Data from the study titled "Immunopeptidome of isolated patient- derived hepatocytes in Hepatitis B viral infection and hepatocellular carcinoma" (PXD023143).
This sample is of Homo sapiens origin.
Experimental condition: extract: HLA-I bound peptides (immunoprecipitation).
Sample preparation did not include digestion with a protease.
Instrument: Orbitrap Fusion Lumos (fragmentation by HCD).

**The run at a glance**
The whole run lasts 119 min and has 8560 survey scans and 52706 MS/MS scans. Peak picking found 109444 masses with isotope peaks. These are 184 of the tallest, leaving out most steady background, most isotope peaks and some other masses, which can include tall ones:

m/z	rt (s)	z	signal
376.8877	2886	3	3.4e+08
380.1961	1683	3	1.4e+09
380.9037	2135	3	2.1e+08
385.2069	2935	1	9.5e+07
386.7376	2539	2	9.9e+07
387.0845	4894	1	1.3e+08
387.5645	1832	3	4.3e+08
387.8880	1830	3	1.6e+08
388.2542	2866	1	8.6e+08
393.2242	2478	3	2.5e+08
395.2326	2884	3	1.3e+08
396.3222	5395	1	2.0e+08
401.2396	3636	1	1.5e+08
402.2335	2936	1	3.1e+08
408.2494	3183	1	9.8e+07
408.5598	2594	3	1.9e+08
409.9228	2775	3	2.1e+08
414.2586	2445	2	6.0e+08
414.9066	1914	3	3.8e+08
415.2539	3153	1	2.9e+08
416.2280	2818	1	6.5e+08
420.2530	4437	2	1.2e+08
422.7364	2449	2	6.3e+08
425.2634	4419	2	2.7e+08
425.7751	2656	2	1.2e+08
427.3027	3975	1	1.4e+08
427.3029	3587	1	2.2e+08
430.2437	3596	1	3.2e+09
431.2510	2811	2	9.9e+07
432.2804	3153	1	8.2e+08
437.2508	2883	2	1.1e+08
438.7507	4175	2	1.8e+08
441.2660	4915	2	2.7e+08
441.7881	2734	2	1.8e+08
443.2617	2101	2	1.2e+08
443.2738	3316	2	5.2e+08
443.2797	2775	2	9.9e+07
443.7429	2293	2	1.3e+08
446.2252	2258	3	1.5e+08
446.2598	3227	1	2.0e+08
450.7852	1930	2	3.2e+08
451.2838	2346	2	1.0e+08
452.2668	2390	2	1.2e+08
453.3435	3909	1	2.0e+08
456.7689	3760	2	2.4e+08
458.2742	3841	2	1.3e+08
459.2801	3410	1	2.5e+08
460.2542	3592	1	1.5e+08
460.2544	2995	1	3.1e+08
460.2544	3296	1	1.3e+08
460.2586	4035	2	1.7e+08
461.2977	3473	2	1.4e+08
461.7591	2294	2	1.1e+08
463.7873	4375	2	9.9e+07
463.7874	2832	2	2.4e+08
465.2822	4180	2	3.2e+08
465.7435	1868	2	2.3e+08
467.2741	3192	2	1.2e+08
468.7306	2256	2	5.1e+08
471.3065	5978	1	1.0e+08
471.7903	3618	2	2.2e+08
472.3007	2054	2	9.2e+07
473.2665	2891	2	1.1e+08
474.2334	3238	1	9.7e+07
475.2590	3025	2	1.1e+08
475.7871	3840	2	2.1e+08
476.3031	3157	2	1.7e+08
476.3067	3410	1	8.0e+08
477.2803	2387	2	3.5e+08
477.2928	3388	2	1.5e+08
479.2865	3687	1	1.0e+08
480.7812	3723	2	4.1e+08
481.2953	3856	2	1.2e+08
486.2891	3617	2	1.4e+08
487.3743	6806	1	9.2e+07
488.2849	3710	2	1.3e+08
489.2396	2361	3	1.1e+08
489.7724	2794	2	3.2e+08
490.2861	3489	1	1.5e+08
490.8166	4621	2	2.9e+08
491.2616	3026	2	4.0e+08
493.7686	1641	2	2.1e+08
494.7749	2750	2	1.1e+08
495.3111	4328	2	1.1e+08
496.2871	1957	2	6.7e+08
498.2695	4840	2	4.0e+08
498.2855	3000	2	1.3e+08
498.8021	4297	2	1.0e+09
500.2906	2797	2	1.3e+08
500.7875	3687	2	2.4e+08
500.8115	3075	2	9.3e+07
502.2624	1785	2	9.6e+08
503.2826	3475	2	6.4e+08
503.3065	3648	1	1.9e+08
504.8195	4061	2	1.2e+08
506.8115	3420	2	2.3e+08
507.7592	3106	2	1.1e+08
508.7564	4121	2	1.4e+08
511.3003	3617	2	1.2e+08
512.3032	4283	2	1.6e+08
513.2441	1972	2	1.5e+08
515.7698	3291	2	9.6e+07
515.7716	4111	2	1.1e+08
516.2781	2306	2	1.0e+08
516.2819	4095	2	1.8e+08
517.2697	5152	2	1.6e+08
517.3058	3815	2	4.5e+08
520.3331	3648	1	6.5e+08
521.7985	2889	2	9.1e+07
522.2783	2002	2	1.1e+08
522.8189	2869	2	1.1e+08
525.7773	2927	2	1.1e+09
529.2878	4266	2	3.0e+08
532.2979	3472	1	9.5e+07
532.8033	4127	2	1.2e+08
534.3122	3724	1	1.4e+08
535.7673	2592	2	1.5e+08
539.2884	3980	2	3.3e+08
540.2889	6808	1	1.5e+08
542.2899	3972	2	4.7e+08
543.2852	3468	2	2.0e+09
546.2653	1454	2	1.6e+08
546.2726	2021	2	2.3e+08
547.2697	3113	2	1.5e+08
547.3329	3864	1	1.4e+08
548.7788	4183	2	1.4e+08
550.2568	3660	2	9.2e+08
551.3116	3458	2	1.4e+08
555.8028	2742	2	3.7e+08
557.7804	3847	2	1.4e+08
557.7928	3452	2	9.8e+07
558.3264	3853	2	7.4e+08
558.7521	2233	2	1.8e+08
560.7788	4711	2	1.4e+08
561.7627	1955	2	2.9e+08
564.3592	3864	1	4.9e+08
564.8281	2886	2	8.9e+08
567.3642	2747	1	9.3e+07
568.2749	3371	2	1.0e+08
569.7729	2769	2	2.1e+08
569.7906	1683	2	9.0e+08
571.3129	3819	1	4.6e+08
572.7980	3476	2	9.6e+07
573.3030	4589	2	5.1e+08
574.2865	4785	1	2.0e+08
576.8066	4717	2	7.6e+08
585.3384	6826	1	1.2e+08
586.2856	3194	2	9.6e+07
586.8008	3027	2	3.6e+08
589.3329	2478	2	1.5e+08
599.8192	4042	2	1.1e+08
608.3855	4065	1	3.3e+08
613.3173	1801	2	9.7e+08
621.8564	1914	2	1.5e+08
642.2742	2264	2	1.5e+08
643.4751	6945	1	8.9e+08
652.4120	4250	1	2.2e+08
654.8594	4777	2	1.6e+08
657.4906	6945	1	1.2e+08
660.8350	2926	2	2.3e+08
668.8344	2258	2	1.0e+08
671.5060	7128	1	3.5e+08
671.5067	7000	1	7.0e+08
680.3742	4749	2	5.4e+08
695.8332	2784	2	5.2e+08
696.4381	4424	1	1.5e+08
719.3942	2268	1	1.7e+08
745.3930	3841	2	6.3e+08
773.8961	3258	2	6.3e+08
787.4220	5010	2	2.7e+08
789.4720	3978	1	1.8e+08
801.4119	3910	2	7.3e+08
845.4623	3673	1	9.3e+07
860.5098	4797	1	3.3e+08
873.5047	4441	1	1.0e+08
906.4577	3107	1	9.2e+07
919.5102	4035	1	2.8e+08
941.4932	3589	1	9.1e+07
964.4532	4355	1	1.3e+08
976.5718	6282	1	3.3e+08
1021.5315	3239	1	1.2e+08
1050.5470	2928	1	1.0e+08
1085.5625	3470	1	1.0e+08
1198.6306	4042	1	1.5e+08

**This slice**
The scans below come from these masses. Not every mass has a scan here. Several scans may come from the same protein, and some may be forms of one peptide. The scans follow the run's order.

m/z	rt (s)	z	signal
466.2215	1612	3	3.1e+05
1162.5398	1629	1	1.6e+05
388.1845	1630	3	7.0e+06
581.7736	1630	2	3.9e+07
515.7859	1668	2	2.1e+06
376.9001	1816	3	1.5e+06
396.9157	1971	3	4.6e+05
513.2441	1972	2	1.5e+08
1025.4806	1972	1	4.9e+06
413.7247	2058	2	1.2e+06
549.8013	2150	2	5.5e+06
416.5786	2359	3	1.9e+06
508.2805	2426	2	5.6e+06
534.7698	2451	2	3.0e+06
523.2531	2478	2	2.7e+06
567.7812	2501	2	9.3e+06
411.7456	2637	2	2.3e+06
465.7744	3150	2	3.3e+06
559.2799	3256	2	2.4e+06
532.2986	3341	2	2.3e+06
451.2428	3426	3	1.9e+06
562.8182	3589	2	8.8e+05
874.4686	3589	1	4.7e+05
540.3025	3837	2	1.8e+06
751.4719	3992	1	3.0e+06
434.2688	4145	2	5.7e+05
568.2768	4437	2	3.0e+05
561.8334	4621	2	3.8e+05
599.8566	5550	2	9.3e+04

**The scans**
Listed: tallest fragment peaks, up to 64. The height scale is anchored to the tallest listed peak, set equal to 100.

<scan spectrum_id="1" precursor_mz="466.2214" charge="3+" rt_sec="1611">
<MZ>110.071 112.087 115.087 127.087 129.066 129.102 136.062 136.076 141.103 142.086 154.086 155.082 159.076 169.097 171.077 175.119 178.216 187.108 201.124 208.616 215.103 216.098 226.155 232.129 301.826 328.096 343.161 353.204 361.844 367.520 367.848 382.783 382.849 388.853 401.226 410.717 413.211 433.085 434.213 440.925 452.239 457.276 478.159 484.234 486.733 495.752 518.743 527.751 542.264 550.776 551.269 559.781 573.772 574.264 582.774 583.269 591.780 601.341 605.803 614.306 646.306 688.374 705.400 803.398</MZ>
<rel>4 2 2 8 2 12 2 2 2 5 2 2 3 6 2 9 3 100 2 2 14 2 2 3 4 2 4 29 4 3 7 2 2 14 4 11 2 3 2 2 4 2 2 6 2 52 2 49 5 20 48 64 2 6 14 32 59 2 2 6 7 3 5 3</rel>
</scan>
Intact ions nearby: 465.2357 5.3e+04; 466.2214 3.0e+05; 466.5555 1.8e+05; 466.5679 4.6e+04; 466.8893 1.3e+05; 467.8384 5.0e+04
First choice: DVQSM[+15.9949]DSSLSRR
Chance of being right: 99%
Other possibilities: none
Annotation: a2+ 187.108 | y10-CH4SO++ 559.781 | y10++ 591.780 | y9-CH4SO++ 495.752 | y9++ 527.751 | y10-NH3++ 583.269 | y6++ 353.204 | b2+ 215.103 | y10-H2O++ 582.774 | y7++ 410.717 | y1+ 175.119 | y8++ 484.234 | y6+ 705.400 | y3-NH3+ 401.226 | y8-CH4SO++ 452.239 | b3+ 343.161 | y6-NH3+ 688.374 | y7-NH3+ 803.398 | y9-H2O++ 518.743 | y5-NH3+ 601.341 | immonium R-NH3 112.087 | int. QS 216.098 | int. SL 201.124 | int. QSM[+15.9949]D 478.159

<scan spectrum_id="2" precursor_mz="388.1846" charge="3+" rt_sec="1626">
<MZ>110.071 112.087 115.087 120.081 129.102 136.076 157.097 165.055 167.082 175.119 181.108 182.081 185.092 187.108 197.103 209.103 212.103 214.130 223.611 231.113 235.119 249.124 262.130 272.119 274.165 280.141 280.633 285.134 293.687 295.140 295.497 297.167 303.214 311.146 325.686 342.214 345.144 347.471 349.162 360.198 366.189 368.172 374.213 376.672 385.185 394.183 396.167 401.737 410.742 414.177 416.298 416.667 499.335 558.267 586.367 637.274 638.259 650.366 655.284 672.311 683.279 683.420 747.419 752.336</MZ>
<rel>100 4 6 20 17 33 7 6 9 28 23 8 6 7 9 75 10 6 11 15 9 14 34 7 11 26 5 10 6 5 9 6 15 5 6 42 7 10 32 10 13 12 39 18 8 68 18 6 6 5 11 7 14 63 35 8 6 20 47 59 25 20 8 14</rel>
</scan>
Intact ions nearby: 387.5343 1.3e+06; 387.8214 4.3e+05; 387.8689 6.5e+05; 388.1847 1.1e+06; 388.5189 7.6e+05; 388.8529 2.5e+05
First choice: HAANPNGRYY
Chance of being right: 99%
Other possibilities: none
Annotation: immonium H 110.071 | b2+ 209.103 | b4+ 394.183 | y4+ 558.267 | y5+ 672.311 | y5-NH3+ 655.284 | b3-H2O+ 262.130 | immonium Y 136.076 | b3+ 280.141 | a2+ 181.108 | y6-NH3++ 376.672 | y6-NH3+ 752.336 | a4+ 366.189 | int. NP 212.103 | y1+ 182.081 | y6++ 385.185 | y2+ 345.144 | int. GR 214.130 | y7+++ 295.140 | immonium R-NH3 112.087

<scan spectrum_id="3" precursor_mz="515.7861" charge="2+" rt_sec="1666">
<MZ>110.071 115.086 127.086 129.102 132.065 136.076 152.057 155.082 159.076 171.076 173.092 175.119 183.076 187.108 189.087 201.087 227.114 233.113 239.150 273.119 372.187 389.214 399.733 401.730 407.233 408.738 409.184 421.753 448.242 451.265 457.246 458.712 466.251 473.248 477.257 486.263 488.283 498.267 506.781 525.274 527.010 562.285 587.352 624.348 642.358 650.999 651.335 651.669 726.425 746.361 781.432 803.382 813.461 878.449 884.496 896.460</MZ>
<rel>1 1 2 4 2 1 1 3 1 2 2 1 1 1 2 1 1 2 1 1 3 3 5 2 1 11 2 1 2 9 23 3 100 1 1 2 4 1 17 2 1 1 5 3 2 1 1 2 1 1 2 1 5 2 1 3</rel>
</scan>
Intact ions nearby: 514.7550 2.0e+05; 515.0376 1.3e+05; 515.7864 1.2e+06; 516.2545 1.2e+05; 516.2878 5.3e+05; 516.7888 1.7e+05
First choice: EASRVVRDV
Chance of being right: 99%
Other possibilities: none
Annotation: b8++ 457.246 | precursor-H2O++ 506.781 | y8++ 451.265 | b7++ 399.733 | y5+ 587.352 | y7-NH3+ 813.461 | y4+ 488.283 | y3+ 389.214 | b6-H2O+ 624.348 | y3-NH3+ 372.187 | b8-NH3+ 896.460 | a2+ 173.092 | b6+ 642.358 | y2+ 233.113 | b8-H2O++ 448.242 | b5-H2O+ 525.274 | b7-NH3+ 781.432 | y6-NH3+ 726.425 | b2+ 201.087 | b2-H2O+ 183.076 | y8-NH3+ 884.496 | y7-NH3++ 407.233

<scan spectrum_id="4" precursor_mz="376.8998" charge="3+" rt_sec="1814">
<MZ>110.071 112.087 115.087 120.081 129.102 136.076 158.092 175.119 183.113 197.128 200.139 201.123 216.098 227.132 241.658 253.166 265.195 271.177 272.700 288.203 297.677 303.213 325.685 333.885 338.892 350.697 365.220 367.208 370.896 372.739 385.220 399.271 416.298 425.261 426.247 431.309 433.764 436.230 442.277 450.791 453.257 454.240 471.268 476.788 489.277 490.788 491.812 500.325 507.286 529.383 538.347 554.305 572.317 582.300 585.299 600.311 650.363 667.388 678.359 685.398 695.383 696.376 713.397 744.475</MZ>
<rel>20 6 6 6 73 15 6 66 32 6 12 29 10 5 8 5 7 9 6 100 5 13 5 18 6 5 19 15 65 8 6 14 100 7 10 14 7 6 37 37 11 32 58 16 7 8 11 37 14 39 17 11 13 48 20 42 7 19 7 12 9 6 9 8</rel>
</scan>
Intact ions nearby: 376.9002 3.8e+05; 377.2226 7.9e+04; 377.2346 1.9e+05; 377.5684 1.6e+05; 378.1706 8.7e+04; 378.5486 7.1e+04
First choice: EVRSQLKLR
Chance of being right: 99%
Other possibilities: none
Annotation: y2+ 288.203 | y3+ 416.298 | y1+ 175.119 | precursor-H2O+++ 370.896 | int. VRSQ 471.268 | b5-H2O+ 582.300 | b5+ 600.311 | y4+ 529.383 | y7-NH3++ 442.277 | y7++ 450.791 | y8++ 500.325 | b4-H2O+ 454.240 | a2+ 201.123 | y8+++ 333.885 | b3-H2O+ 367.208 | y3-NH3+ 399.271 | a5+ 572.317 | y3-NH3++ 200.139 | a6+ 685.398 | y8-NH3++ 491.812 | int. SQ 216.098 | b6-H2O+ 695.383 | b6+ 713.397 | y2-NH3+ 271.177 | y6+ 744.475 | y6++ 372.739 | y4++ 265.195 | b3+ 385.220 | y1-NH3+ 158.092 | immonium R-NH3 112.087

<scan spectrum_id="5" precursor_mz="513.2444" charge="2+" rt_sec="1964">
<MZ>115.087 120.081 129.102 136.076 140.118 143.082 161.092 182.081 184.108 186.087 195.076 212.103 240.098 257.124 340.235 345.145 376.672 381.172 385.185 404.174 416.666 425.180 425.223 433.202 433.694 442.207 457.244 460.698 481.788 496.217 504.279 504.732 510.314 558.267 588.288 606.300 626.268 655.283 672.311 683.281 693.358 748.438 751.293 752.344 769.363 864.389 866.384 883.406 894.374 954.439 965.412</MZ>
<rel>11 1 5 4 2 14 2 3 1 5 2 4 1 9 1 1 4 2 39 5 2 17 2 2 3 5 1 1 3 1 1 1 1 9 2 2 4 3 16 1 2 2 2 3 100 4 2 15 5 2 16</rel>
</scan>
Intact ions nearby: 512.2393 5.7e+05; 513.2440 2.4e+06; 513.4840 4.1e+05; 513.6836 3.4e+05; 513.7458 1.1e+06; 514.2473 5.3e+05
Relative to scan 2, the neutral mass is about 137.06 Da lighter. The peaks in common include scan 2's y1+, y2+, y4+, y5+ and y6++. Moved by the same mass: that scan's b3+ to 143.082 (b2+ here), b4+ to 257.124 (b3+ here).
First choice: AANPNGRYY
Chance of being right: 99%
Other possibilities: none
Annotation: y6+ 769.363 | y6++ 385.185 | y5+ 672.311 | y7+ 883.406 | b2+ 143.082 | a2+ 115.087 | y4+ 558.267 | b3+ 257.124 | y7++ 442.207 | int. AN 186.087 | int. NP 212.103 | immonium Y 136.076 | y6-NH3++ 376.672 | y7-NH3++ 433.694 | y1+ 182.081 | y5-NH3+ 655.283 | y6-NH3+ 752.344 | y7-NH3+ 866.384 | int. PNGR 425.223 | int. PNGRY 588.288 | y8+ 954.439 | int. NP-CO 184.108 | precursor-NH3++ 504.732 | y2+ 345.145 | b3-NH3+ 240.098

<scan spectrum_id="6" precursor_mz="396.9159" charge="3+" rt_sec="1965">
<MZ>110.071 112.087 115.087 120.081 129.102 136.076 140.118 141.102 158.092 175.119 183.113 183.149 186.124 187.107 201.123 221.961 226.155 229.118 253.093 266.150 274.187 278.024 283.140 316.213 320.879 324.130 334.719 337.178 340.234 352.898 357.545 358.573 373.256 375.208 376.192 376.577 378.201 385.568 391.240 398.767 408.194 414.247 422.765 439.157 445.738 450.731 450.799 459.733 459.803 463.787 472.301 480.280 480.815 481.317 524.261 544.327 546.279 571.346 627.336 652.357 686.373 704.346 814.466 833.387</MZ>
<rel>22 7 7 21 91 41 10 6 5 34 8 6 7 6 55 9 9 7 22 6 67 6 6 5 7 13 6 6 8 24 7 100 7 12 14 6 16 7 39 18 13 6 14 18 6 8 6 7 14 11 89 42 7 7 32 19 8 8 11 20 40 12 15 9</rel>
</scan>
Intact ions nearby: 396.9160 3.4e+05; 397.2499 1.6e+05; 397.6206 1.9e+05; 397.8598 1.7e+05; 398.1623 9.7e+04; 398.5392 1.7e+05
First choice: DLFKRRVVR
Chance of being right: 99%
Other possibilities: none
Annotation: y8+++ 358.573 | y7-NH3++ 472.301 | y2+ 274.187 | a2+ 201.123 | precursor-NH3+++ 391.240 | y1+ 175.119 | immonium F 120.081 | y6-NH3++ 398.767 | y7++ isotope 481.317 | y3+ 373.256 | y7++ 480.815 | y7+++ 320.879 | immonium R-NH3 112.087 | b2+ 229.118 | y5-NH3++ 334.719 | y1-NH3+ 158.092
Likely interfering peptide: DAHDPKYWR, 3+, precursor 396.53. Ions: b3+ 324.130 | b4+ 439.157 | y3+ 524.261 | y4+ 652.357

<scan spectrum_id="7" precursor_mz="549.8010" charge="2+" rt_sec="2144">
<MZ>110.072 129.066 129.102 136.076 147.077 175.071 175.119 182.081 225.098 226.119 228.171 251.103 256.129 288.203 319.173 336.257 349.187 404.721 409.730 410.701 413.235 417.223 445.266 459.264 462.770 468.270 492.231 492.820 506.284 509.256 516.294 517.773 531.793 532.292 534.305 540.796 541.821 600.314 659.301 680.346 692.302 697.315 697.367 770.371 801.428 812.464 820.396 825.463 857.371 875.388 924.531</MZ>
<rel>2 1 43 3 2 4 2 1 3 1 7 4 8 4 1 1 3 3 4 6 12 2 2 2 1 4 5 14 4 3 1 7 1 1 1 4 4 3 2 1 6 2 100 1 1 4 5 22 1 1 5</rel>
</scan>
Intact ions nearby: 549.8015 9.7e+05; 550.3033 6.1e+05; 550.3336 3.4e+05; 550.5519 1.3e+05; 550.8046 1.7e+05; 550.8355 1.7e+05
First choice: SSVKPYRVY
Chance of being right: 99%
Other possibilities: none
Annotation: y5+ 697.367 | y6+ 825.463 | y6++ 413.235 | b3-H2O+ 256.129 | int. VK 228.171 | y7+ 924.531 | precursor-H2O++ 540.796 | b2+ 175.071 | y8++ 506.284 | b7++ 409.730 | y6-NH3++ 404.721 | y5++ 349.187 | y4+ 600.314 | immonium Y 136.076 | a2+ 147.077 | b8++ 459.264 | int. PYR 417.223 | int. PYRV 516.294 | y5-NH3+ 680.346 | y1+ 182.081 | b7-NH3+ 801.428 | y7++ 462.770

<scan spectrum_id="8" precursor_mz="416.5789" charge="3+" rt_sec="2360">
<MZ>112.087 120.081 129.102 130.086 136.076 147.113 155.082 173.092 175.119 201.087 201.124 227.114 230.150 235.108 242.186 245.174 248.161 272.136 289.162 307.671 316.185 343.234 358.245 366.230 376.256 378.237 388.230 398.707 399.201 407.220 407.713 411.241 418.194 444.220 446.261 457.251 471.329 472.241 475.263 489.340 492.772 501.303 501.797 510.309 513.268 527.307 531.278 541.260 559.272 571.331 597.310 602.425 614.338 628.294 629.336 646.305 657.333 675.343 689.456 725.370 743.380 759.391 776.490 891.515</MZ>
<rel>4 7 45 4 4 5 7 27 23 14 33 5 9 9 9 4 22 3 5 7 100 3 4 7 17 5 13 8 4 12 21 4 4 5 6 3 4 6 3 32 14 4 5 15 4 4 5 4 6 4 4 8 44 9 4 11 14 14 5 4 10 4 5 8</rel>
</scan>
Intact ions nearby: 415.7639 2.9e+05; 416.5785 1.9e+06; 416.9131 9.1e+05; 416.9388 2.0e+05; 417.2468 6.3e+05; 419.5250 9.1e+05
First choice: DLKDSSLLKTK
Chance of being right: 99%
Other possibilities: none
Annotation: y1-H2O+ 129.102 | a2+ 201.124 | y4+ 489.340 | y2+ 248.161 | y3+ 376.256 | y9++ 510.309 | b6+ 646.305 | b6-H2O+ 628.294 | y2-H2O+ 230.150 | y5+ 602.425 | y8+ 891.515 | y8++ 446.261 | b4+ 472.241 | b5+ 559.272 | y7+ 776.490 | y6+ 689.456 | a5+ 531.278 | y10+++ 378.237 | y9-NH3++ 501.797 | y1+ 147.113 | y3-H2O+ 358.245 | y4++ 245.174 | y1-NH3+ 130.086 | y4-H2O+ 471.329 | b5-H2O+ 541.260 | int. KDSS 418.194 | y9-H2O++ 501.303 | b7+ 759.391 | int. LKT 343.234

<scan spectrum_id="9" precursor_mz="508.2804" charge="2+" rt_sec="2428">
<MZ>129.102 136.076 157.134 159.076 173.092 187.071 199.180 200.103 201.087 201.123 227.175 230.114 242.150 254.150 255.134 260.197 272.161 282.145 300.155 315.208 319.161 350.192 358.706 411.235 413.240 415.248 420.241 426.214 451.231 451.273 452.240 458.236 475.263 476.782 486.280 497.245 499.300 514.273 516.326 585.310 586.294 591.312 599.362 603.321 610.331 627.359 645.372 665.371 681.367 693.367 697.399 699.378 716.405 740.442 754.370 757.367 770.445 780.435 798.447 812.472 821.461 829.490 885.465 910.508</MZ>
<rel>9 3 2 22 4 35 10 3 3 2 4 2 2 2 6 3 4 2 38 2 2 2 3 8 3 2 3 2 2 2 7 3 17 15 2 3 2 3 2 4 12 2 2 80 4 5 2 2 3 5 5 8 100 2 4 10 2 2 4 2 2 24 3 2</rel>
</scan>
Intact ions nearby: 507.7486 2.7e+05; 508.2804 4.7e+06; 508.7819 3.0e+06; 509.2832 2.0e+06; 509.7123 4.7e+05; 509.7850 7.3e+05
First choice: DALLQRTQA
Chance of being right: 99%
Other possibilities: none
Annotation: y6+ 716.405 | y5+ 603.321 | b3+ 300.155 | b2+ 187.071 | y7+ 829.490 | a2+ 159.076 | y4+ 475.263 | y5-NH3+ 586.294 | int. LL-CO 199.180 | y6-NH3+ 699.378 | b6+ 697.399 | b7+ 798.447 | y5-H2O+ 585.310 | int. LL 227.175 | a3+ 272.161 | int. QRTQ 514.273 | b4+ 413.240 | y6++ 358.706 | y2-H2O+ 200.103 | y2-NH3+ 201.087 | y4-NH3+ 458.236 | int. TQ 230.114 | y7++ 415.248 | b3-H2O+ 282.145 | b7-H2O+ 780.435 | int. LQRT 499.300 | int. LQ 242.150 | y3+ 319.161 | y6-NH3++ 350.192

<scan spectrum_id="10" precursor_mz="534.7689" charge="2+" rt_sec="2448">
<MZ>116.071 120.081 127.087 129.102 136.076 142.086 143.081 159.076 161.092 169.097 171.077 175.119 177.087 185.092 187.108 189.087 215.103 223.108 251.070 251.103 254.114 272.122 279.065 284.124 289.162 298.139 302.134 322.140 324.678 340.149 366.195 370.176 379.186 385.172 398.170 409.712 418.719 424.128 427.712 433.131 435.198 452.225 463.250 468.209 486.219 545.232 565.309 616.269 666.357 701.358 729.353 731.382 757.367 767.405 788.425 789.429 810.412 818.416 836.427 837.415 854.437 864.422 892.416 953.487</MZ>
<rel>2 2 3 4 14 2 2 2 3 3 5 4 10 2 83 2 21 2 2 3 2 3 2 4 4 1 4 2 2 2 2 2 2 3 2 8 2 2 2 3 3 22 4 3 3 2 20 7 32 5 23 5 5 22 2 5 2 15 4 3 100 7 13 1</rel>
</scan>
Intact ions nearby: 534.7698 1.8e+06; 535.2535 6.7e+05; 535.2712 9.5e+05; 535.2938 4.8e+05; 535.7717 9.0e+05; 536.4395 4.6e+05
First choice: DVSTTIYNR
Chance of being right: 99%
Other possibilities: none
Annotation: y7+ 854.437 | a2+ 187.108 | y5+ 666.357 | y6+ 767.405 | y3+ 452.225 | b2+ 215.103 | y4+ 565.309 | immonium Y 136.076 | int. ST-H2O 171.077 | b3+ 302.134 | y7-H2O+ 836.427 | b3-H2O+ 284.124 | y1+ 175.119 | y2+ 289.162 | b5-H2O+ 486.219 | y3-NH3+ 435.198 | b4-H2O+ 385.172 | y7-NH3+ 837.415 | int. ST-CO 161.092 | y7-H2O++ 418.719 | int. ST 189.087 | y5-H2O++ 324.678

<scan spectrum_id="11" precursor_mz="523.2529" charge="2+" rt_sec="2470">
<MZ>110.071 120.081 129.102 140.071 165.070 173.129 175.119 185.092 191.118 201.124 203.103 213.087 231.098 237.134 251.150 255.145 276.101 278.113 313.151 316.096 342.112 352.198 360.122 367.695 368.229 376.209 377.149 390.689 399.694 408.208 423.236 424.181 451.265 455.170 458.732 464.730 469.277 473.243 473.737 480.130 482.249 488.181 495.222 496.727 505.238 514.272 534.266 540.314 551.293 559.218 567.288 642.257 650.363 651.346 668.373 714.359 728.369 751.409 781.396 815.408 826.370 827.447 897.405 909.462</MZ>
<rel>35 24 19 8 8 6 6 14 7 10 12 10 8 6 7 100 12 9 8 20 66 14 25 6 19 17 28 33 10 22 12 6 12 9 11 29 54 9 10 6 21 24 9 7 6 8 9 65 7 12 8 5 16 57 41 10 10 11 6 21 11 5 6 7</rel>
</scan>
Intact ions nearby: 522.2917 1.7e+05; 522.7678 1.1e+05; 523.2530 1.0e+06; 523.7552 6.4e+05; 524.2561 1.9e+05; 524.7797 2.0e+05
First choice: ETM[+15.9949]QATIHV
Chance of being right: 99%
Other possibilities: none
Annotation: y2+ 255.145 | y5+ 540.314 | y6-NH3+ 651.346 | y4+ 469.277 | y6+ 668.373 | immonium H 110.071 | int. TM[+15.9949]Q 377.149 | b3-H2O+ 360.122 | b4-H2O+ 488.181 | y7++ 408.208 | y7+ 815.408 | y3+ 368.229 | y7-CH4SO++ 376.209 | y6-H2O+ 650.363 | int. TIH 352.198 | a2+ 203.103 | int. M[+15.9949]Q 276.101 | int. ATIH 423.236 | y4-H2O+ 451.265 | b5-H2O+ 559.218 | y7-CH4SO+ 751.409 | y8++ 458.732 | y7-NH3++ 399.694 | b2-H2O+ 213.087 | b2+ 231.098 | int. IH 251.150 | y2-H2O+ 237.134

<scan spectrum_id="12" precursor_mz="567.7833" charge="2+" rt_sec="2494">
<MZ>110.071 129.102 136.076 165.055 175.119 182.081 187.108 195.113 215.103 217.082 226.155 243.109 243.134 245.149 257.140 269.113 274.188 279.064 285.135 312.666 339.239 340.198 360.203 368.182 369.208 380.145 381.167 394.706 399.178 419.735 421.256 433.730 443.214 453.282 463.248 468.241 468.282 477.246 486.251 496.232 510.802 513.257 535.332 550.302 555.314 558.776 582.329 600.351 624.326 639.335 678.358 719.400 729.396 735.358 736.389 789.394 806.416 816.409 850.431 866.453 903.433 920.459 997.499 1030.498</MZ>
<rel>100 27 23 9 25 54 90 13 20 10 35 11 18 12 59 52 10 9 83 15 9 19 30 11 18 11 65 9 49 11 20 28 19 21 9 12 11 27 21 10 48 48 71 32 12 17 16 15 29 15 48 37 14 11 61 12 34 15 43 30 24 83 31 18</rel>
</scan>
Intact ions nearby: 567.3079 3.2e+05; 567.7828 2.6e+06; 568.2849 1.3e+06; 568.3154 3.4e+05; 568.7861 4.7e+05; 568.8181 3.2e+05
First choice: HFNPKIESY
Chance of being right: 99%
Other possibilities: none
Annotation: immonium H 110.071 | b2+ 285.135 | b3-H2O+ 381.167 | y6+ 736.389 | a2+ 257.140 | y1+ 182.081 | y2+ 269.113 | b3+ 399.178 | y7+ 850.431 | b6-H2O+ 719.400 | int. PK 226.155 | y8+ 997.499 | b6-H2O++ 360.203 | b7+ 866.453 | b5+ 624.326 | b7++ 433.730 | b8++ 477.246 | immonium Y 136.076 | int. NPKI 453.282 | int. NPK 340.198 | int. IE 243.134 | b6++ 369.208 | precursor-H2O++ 558.776 | b5++ 312.666 | y5+ 639.335 | b8-H2O++ 468.241 | int. PKIES 555.314 | y3-H2O+ 380.145 | int. PKIE 468.282 | int. ES 217.082 | b4+ 496.232 | int. PKI 339.239

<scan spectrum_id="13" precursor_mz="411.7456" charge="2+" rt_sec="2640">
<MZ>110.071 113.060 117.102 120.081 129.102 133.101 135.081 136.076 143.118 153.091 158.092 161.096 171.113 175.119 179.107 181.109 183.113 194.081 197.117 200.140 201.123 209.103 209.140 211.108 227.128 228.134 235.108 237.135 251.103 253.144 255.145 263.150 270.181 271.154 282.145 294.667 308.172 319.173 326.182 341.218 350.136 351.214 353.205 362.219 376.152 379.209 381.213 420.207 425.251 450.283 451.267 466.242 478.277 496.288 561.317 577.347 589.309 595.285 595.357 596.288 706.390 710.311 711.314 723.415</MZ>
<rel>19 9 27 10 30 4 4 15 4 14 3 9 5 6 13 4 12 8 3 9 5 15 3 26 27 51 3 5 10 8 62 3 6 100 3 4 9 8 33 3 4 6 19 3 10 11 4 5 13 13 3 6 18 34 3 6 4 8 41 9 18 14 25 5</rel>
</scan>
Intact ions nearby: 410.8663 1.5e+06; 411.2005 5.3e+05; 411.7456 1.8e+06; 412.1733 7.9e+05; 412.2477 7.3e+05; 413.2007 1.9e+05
First choice: VQVAVAHV
Chance of being right: 99%
Other possibilities: none
Annotation: y2+ 255.145 | b2+ 228.134 | y6+ 595.357 | y5+ 496.288 | y3+ 326.182 | b2-NH3+ 211.108 | immonium H 110.071 | b7++ 353.205 | y7-NH3+ 706.390 | y4+ 425.251 | int. AVAH 379.209 | y3-H2O+ 308.172 | a2+ 200.140 | int. VAV 270.181 | y2-H2O+ 237.135 | y7+ 723.415 | b4-NH3+ 381.213 | int. VAVA 341.218

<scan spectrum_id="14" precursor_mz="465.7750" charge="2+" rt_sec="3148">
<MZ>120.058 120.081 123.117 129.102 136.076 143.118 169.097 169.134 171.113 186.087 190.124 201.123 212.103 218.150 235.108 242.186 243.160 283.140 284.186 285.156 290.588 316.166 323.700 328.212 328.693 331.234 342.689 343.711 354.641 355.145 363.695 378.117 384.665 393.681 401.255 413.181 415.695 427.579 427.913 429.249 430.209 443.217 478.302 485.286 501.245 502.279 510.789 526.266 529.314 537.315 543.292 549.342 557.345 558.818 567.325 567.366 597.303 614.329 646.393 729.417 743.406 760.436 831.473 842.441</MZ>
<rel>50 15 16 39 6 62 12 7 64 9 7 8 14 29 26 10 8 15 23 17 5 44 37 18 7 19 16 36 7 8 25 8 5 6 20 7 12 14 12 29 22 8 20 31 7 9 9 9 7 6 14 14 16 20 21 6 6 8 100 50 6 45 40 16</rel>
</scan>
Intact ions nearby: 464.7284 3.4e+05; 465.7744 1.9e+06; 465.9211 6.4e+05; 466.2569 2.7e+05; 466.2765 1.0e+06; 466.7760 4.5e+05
First choice: VANPAFLKA
Chance of being right: 99%
Other possibilities: none
Annotation: y6+ 646.393 | b2+ 171.113 | a2+ 143.118 | y7+ 760.436 | int. PAF 316.166 | y8+ 831.473 | y6++ 323.700 | y2+ 218.150 | int. PAFL 429.249 | int. NPAF 430.209 | y4+ 478.302 | y3+ 331.234 | b3+ 285.156 | int. PAFLK 557.345 | int. ANP 283.140 | immonium F 120.081 | y5+ 549.342 | y2-NH3+ 201.123 | y7-NH3+ 743.406

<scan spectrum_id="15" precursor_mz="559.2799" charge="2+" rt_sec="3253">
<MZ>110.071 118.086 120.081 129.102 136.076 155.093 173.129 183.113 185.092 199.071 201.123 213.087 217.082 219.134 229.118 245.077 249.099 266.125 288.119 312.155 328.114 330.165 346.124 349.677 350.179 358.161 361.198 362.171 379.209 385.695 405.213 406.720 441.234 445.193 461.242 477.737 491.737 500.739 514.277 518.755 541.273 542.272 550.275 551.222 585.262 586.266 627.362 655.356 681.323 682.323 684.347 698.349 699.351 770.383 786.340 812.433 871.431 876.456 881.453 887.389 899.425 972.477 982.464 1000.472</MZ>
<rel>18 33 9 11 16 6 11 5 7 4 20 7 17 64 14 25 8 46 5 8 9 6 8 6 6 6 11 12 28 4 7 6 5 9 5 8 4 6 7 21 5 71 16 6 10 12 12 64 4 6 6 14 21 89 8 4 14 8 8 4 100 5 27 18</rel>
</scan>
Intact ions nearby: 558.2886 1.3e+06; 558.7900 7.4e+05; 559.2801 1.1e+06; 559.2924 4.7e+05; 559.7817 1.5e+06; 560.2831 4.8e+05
First choice: HQLYIDETV
Chance of being right: 98%
Other possibilities: none
Annotation: b7+ 899.425 | b6+ 770.383 | b4+ 542.272 | y2+ 219.134 | b5+ 655.356 | b2+ 266.125 | y1+ 118.086 | b3+ 379.209 | b8-H2O+ 982.464 | int. DE 245.077 | y2-H2O+ 201.123 | immonium H 110.071 | b8+ 1000.472 | int. DE-CO 217.082 | immonium Y 136.076 | precursor-H2O++ 550.275 | a7+ 871.431 | int. ID 229.118 | a5+ 627.362 | b3-H2O+ 361.198 | int. DET-H2O 328.114 | y4-H2O+ 445.193 | int. DET 346.124 | b2-NH3+ 249.099 | a4+ 514.277 | int. QLY 405.213 | b8++ 500.739 | int. IDE 358.161 | y3-H2O+ 330.165 | a8+ 972.477 | b8-H2O++ 491.737 | b6++ 385.695

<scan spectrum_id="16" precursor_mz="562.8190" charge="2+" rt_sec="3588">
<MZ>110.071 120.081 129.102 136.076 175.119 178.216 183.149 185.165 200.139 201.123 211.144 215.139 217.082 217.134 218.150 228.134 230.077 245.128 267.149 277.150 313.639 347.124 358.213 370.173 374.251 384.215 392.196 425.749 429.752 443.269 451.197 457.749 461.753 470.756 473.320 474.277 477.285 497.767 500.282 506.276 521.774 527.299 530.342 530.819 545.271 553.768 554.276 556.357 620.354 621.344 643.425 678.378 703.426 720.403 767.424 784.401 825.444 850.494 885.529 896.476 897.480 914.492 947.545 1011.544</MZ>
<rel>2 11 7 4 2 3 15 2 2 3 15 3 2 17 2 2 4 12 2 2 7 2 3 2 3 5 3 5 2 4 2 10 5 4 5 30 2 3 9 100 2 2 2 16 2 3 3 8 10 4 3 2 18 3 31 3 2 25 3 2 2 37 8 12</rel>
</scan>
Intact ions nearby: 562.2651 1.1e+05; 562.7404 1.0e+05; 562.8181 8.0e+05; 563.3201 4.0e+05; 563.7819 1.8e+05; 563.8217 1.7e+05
First choice: LPFFM[+15.9949]VRKA
Chance of being right: 99%
Other possibilities: none
Annotation: y8++ 506.276 | y7+ 914.492 | y6+ 767.424 | y8-CH4SO++ 474.277 | y7-CH4SO+ 850.494 | y6-CH4SO+ 703.426 | int. PF-CO 217.134 | precursor-CH4SO++ 530.819 | a2+ 183.149 | b2+ 211.144 | y8+ 1011.544 | int. PF 245.128 | immonium F 120.081 | y7++ 457.749 | y5+ 620.354 | y8-CH4SO+ 947.545 | y5-CH4SO+ 556.357 | y6++ 384.215 | y7-CH4SO++ 425.749 | y4+ 473.320 | y3+ 374.251 | b3+ 358.213 | y8-NH3++ 497.767 | int. PFF 392.196 | y2-NH3+ 201.123 | y2+ 218.150 | y2-H2O+ 200.139

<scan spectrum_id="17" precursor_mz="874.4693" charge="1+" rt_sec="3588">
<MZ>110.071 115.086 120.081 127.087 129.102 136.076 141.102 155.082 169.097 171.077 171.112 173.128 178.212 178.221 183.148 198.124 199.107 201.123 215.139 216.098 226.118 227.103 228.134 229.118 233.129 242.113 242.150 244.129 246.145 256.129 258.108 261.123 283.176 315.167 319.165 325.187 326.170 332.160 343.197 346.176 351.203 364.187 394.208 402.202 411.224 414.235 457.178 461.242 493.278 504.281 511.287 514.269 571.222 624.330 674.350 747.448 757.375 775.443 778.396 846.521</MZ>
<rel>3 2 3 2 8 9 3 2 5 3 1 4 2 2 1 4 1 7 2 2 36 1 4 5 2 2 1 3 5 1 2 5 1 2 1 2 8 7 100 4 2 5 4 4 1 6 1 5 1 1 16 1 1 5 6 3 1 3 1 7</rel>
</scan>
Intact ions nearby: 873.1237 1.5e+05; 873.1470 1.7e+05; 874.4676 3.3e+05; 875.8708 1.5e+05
First choice: SIYPAPQV
Chance of being right: 99%
Other possibilities: none
Annotation: y3+ 343.197 | int. PQ 226.118 | y5+ 511.287 | immonium Y 136.076 | b2+ 201.123 | int. YPA 332.160 | y4+ 414.235 | y6+ 674.350 | y2+ 246.145 | b3+ 364.187 | int. PA 169.097 | b4+ 461.242 | int. YP 261.123 | y2-H2O+ 228.134 | a2+ 173.128 | int. PQ-CO 198.124 | int. PAPQ 394.208 | int. PA-CO 141.102 | y3-H2O+ 325.187 | int. YP-CO 233.129 | b5-H2O+ 514.269

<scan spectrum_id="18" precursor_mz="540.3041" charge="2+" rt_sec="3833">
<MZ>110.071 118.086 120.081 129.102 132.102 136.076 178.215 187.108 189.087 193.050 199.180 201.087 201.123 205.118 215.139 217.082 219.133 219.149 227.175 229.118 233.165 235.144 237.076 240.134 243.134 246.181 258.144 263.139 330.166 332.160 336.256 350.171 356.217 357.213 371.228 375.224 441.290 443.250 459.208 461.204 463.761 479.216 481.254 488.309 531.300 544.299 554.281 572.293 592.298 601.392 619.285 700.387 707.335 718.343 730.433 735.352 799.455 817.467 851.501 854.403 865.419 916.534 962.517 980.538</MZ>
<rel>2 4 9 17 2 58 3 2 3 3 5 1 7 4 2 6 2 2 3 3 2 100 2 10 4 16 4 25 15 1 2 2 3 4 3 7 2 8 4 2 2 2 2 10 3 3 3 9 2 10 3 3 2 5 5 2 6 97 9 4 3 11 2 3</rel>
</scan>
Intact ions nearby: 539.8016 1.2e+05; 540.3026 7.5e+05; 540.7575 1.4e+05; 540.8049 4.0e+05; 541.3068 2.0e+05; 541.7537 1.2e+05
First choice: YVSEILEKV
Chance of being right: 99%
Other possibilities: none
Annotation: a2+ 235.144 | y7+ 817.467 | immonium Y 136.076 | b2+ 263.139 | y2+ 246.181 | int. SEI 330.166 | y8+ 916.534 | y4+ 488.309 | int. EK-H2O 240.134 | y5+ 601.392 | int. SEIL 443.250 | y3+ 375.224 | y7-H2O+ 799.455 | int. SE 217.082 | int. IL-CO 199.180 | y6+ 730.433 | y3-H2O+ 357.213 | y1+ 118.086 | int. EI 243.134 | int. EK 258.144 | int. LEK 371.228 | int. EIL 356.217 | int. IL 227.175 | int. SE-CO 189.087 | precursor-H2O++ 531.300 | int. VS 187.108 | b3+ 350.171 | b4-H2O+ 461.204 | b4+ 479.216 | int. EI-CO 215.139 | b8+ 962.517 | b5+ 592.298 | b3-H2O+ 332.160

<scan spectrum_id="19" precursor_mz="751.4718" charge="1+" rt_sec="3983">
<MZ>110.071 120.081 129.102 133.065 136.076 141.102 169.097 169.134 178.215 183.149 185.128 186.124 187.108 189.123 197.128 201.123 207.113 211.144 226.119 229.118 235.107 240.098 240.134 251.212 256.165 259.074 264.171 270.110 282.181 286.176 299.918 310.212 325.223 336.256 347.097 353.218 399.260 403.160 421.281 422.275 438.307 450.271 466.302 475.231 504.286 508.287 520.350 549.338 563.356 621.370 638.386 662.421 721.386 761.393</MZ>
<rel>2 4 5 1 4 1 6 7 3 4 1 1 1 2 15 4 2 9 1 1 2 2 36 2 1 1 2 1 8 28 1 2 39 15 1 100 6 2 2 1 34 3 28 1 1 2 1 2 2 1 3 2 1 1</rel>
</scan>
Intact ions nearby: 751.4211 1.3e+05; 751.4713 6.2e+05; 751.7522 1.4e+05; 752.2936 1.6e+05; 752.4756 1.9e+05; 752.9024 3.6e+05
First choice: IPAALPVA
Chance of being right: 65%
Other possibilities: PALALPVA, 30%
Annotation under the best match: b4+ 353.218 | a4+ 325.223 | int. PAA 240.134 | a5+ 438.307 | y3+ 286.176 | b5+ 466.302 | int. PV 197.128 | b2+ 211.144 | b3+ 282.181 | int. PV-CO 169.134 | y4+ 399.260 | int. PA 169.097 | a2+ 183.149 | y7+ 638.386 | int. PAALP 450.271 | b6+ 563.356 | int. PAALPV 549.338 | y2+ 189.123 | b7+ 662.421 | int. LPV 310.212 | int. AAL 256.165 | int. PA-CO 141.102 | int. AL 185.128

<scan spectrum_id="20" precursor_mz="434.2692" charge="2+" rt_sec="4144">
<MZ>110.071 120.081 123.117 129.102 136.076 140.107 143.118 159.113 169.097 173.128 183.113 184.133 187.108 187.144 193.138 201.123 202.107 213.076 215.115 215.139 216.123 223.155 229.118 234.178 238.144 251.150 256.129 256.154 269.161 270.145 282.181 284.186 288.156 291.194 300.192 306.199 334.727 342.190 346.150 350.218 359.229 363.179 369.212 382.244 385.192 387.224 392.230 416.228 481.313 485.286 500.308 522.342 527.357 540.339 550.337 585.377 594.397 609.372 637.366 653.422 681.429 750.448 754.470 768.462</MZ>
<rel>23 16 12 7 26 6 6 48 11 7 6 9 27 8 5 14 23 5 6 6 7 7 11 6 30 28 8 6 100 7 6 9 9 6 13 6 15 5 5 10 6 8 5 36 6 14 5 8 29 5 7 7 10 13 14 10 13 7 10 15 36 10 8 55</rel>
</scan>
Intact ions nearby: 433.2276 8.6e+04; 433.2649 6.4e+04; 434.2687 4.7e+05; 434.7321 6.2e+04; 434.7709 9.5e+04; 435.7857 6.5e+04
First choice: VSSLVLHI
Chance of being right: 99%
Other possibilities: none
Annotation: y2+ 269.161 | y7+ 768.462 | a2+ 159.113 | y3+ 382.244 | y6+ 681.429 | y4+ 481.313 | y2-H2O+ 251.150 | b2+ 187.108 | immonium H 110.071 | int. SL 201.123 | b4+ 387.224 | int. SLV 300.192 | y5+ 594.397 | b2-H2O+ 169.097 | int. VLH 350.218 | y7-H2O+ 750.448 | int. SSL 288.156 | b3-H2O+ 256.129 | int. SL-CO 173.128 | int. SSL-H2O 270.145 | int. SL-H2O 183.113 | int. SLV-H2O 282.181 | a4+ 359.229 | b4-H2O+ 369.212

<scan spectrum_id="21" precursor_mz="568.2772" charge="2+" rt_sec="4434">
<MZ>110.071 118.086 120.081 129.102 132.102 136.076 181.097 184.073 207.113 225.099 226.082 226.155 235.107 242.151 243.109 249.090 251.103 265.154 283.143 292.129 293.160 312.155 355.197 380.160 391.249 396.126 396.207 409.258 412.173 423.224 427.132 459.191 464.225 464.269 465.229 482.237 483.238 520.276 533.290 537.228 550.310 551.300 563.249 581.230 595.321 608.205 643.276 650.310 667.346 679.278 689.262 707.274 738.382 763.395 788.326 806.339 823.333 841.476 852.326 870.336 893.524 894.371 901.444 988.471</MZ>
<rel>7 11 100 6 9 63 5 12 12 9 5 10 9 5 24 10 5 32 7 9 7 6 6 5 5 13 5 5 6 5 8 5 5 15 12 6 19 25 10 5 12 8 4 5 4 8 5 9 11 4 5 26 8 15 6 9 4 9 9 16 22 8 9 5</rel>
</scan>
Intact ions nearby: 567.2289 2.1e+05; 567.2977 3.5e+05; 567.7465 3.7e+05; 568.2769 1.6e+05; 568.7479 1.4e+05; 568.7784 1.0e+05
First choice: FSYAFPKEF
Chance of being right: 99%
Other possibilities: none
Annotation: immonium F 120.081 | immonium Y 136.076 | y4+ 520.276 | a2+ 207.113 | y5+ 667.346 | b2+ 235.107 | y7+ 901.444 | y6+ 738.382 | int. PKE 355.197 | y8+ 988.471 | b3-H2O+ 380.160 | y3+ 423.224

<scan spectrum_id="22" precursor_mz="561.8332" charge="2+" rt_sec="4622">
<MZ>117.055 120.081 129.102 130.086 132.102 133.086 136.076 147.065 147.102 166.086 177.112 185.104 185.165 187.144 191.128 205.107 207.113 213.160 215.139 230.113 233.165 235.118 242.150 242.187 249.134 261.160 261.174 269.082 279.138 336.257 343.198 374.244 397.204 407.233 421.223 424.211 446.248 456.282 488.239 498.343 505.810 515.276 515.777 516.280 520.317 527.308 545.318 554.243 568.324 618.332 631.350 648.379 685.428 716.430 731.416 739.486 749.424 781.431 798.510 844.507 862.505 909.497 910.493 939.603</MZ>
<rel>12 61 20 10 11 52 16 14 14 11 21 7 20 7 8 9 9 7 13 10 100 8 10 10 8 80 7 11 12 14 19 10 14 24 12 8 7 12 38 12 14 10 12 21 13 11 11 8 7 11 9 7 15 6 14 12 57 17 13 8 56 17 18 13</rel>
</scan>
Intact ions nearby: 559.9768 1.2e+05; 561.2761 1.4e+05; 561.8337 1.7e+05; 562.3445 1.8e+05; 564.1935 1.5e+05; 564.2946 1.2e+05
First choice: FLITQLKM[+15.9949]L
Chance of being right: 99%
Other possibilities: none
Annotation: a2+ 233.165 | b2+ 261.160 | immonium F 120.081 | y6+ 749.424 | y7+ 862.505 | y3+ 407.233 | int. ITQ 343.198 | y6-CH4SO+ 685.428 | y6-H2O+ 731.416 | y7-CH4SO+ 798.510 | y4+ 520.317 | y2-CH4SO+ 215.139 | int. LITQ 456.282 | y2+ 279.138 | y1+ 132.102 | int. QL 242.150 | int. TQ 230.113 | int. LK 242.187 | b3+ 374.244 | y5-NH3+ 631.350 | y5+ 648.379 | b6+ 716.430

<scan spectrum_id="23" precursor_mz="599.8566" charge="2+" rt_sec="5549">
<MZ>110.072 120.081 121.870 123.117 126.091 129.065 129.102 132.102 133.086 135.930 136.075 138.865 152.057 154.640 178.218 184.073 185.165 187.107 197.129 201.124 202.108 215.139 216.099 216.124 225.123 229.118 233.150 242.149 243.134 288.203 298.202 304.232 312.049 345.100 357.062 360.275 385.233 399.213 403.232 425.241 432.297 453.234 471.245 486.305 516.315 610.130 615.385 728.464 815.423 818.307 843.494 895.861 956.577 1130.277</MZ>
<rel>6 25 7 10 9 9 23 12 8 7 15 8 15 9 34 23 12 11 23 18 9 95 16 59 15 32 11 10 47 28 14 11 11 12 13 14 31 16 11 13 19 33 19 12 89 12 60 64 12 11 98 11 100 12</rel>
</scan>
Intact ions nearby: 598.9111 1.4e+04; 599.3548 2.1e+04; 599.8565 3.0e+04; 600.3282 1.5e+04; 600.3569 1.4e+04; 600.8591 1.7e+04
First choice: EIIDLVLDRI
Chance of being right: 99%
Other possibilities: none
Annotation: y8+ 956.577 | y7+ 843.494 | a2+ 215.139 | y4+ 516.315 | y6+ 728.464 | y5+ 615.385 | b2+ 243.134 | b4-H2O+ 453.234 | int. ID 229.118 | y2+ 288.203 | b4+ 471.245 | int. ID-CO 201.124 | b2-H2O+ 225.123 | y1+ 132.102 | y3+ 403.232

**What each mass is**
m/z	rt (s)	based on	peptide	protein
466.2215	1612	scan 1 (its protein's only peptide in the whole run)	DVQSM[+15.9949]DSSLSRR	NSD3 (rests on one peptide)
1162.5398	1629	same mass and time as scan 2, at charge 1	HAANPNGRYY	FGB
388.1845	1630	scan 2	HAANPNGRYY	FGB
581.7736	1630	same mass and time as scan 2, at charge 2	HAANPNGRYY	FGB
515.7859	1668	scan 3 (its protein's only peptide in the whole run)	EASRVVRDV	MKNK1 (rests on one peptide)
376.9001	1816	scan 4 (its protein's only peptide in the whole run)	EVRSQLKLR	PDE8A (rests on one peptide)
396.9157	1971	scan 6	DLFKRRVVR	RNF215
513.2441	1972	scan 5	AANPNGRYY	FGB
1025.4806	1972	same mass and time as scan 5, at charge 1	AANPNGRYY	FGB
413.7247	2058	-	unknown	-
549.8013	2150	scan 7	SSVKPYRVY	FGB
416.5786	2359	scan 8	DLKDSSLLKTK	LARP7
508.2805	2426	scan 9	DALLQRTQA	RNF215
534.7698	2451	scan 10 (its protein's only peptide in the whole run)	DVSTTIYNR	LMBRD2 (rests on one peptide)
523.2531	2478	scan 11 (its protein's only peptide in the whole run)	ETM[+15.9949]QATIHV	HMBS (rests on one peptide)
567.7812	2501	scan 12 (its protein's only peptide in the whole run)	HFNPKIESY	ARMH3 (rests on one peptide)
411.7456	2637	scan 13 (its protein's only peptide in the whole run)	VQVAVAHV	SKP2 (rests on one peptide)
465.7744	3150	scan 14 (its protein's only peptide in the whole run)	VANPAFLKA	NUP88 (rests on one peptide)
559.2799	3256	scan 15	HQLYIDETV	FGB
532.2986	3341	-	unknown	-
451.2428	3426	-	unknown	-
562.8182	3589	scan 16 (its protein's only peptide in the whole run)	LPFFM[+15.9949]VRKA	FPR1 (rests on one peptide)
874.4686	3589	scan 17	SIYPAPQV	TUBA1A (or a close relative)
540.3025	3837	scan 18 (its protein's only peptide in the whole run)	YVSEILEKV	LRPPRC (rests on one peptide)
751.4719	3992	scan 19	IPAALPVA (uncertain)	RASA1, if the peptide is right
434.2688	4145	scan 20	VSSLVLHI	RASA1
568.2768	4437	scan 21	FSYAFPKEF	CCNC
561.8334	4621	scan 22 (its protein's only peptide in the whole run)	FLITQLKM[+15.9949]L	MT-ATP8 (rests on one peptide)
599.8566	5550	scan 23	EIIDLVLDRI	TUBA1A (or a close relative)

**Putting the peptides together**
- Scans 2, 5, 7 and 15: 4 peptides of Fibrinogen beta chain (FGB, P02675). These scans cover residues 179-187, 261-269 and 438-447 of its 491 residues.
- Scans 6 and 9: 2 peptides of RING finger protein 215 (RNF215, Q9Y6U7). These scans cover residues 192-200 and 290-298 of its 377 residues.
- Scans 17 and 23: 2 peptides of Tubulin alpha-1A chain (TUBA1A, Q71U36). These scans cover residues 113-122 and 170-177 of its 451 residues. Each could also come from a close relative.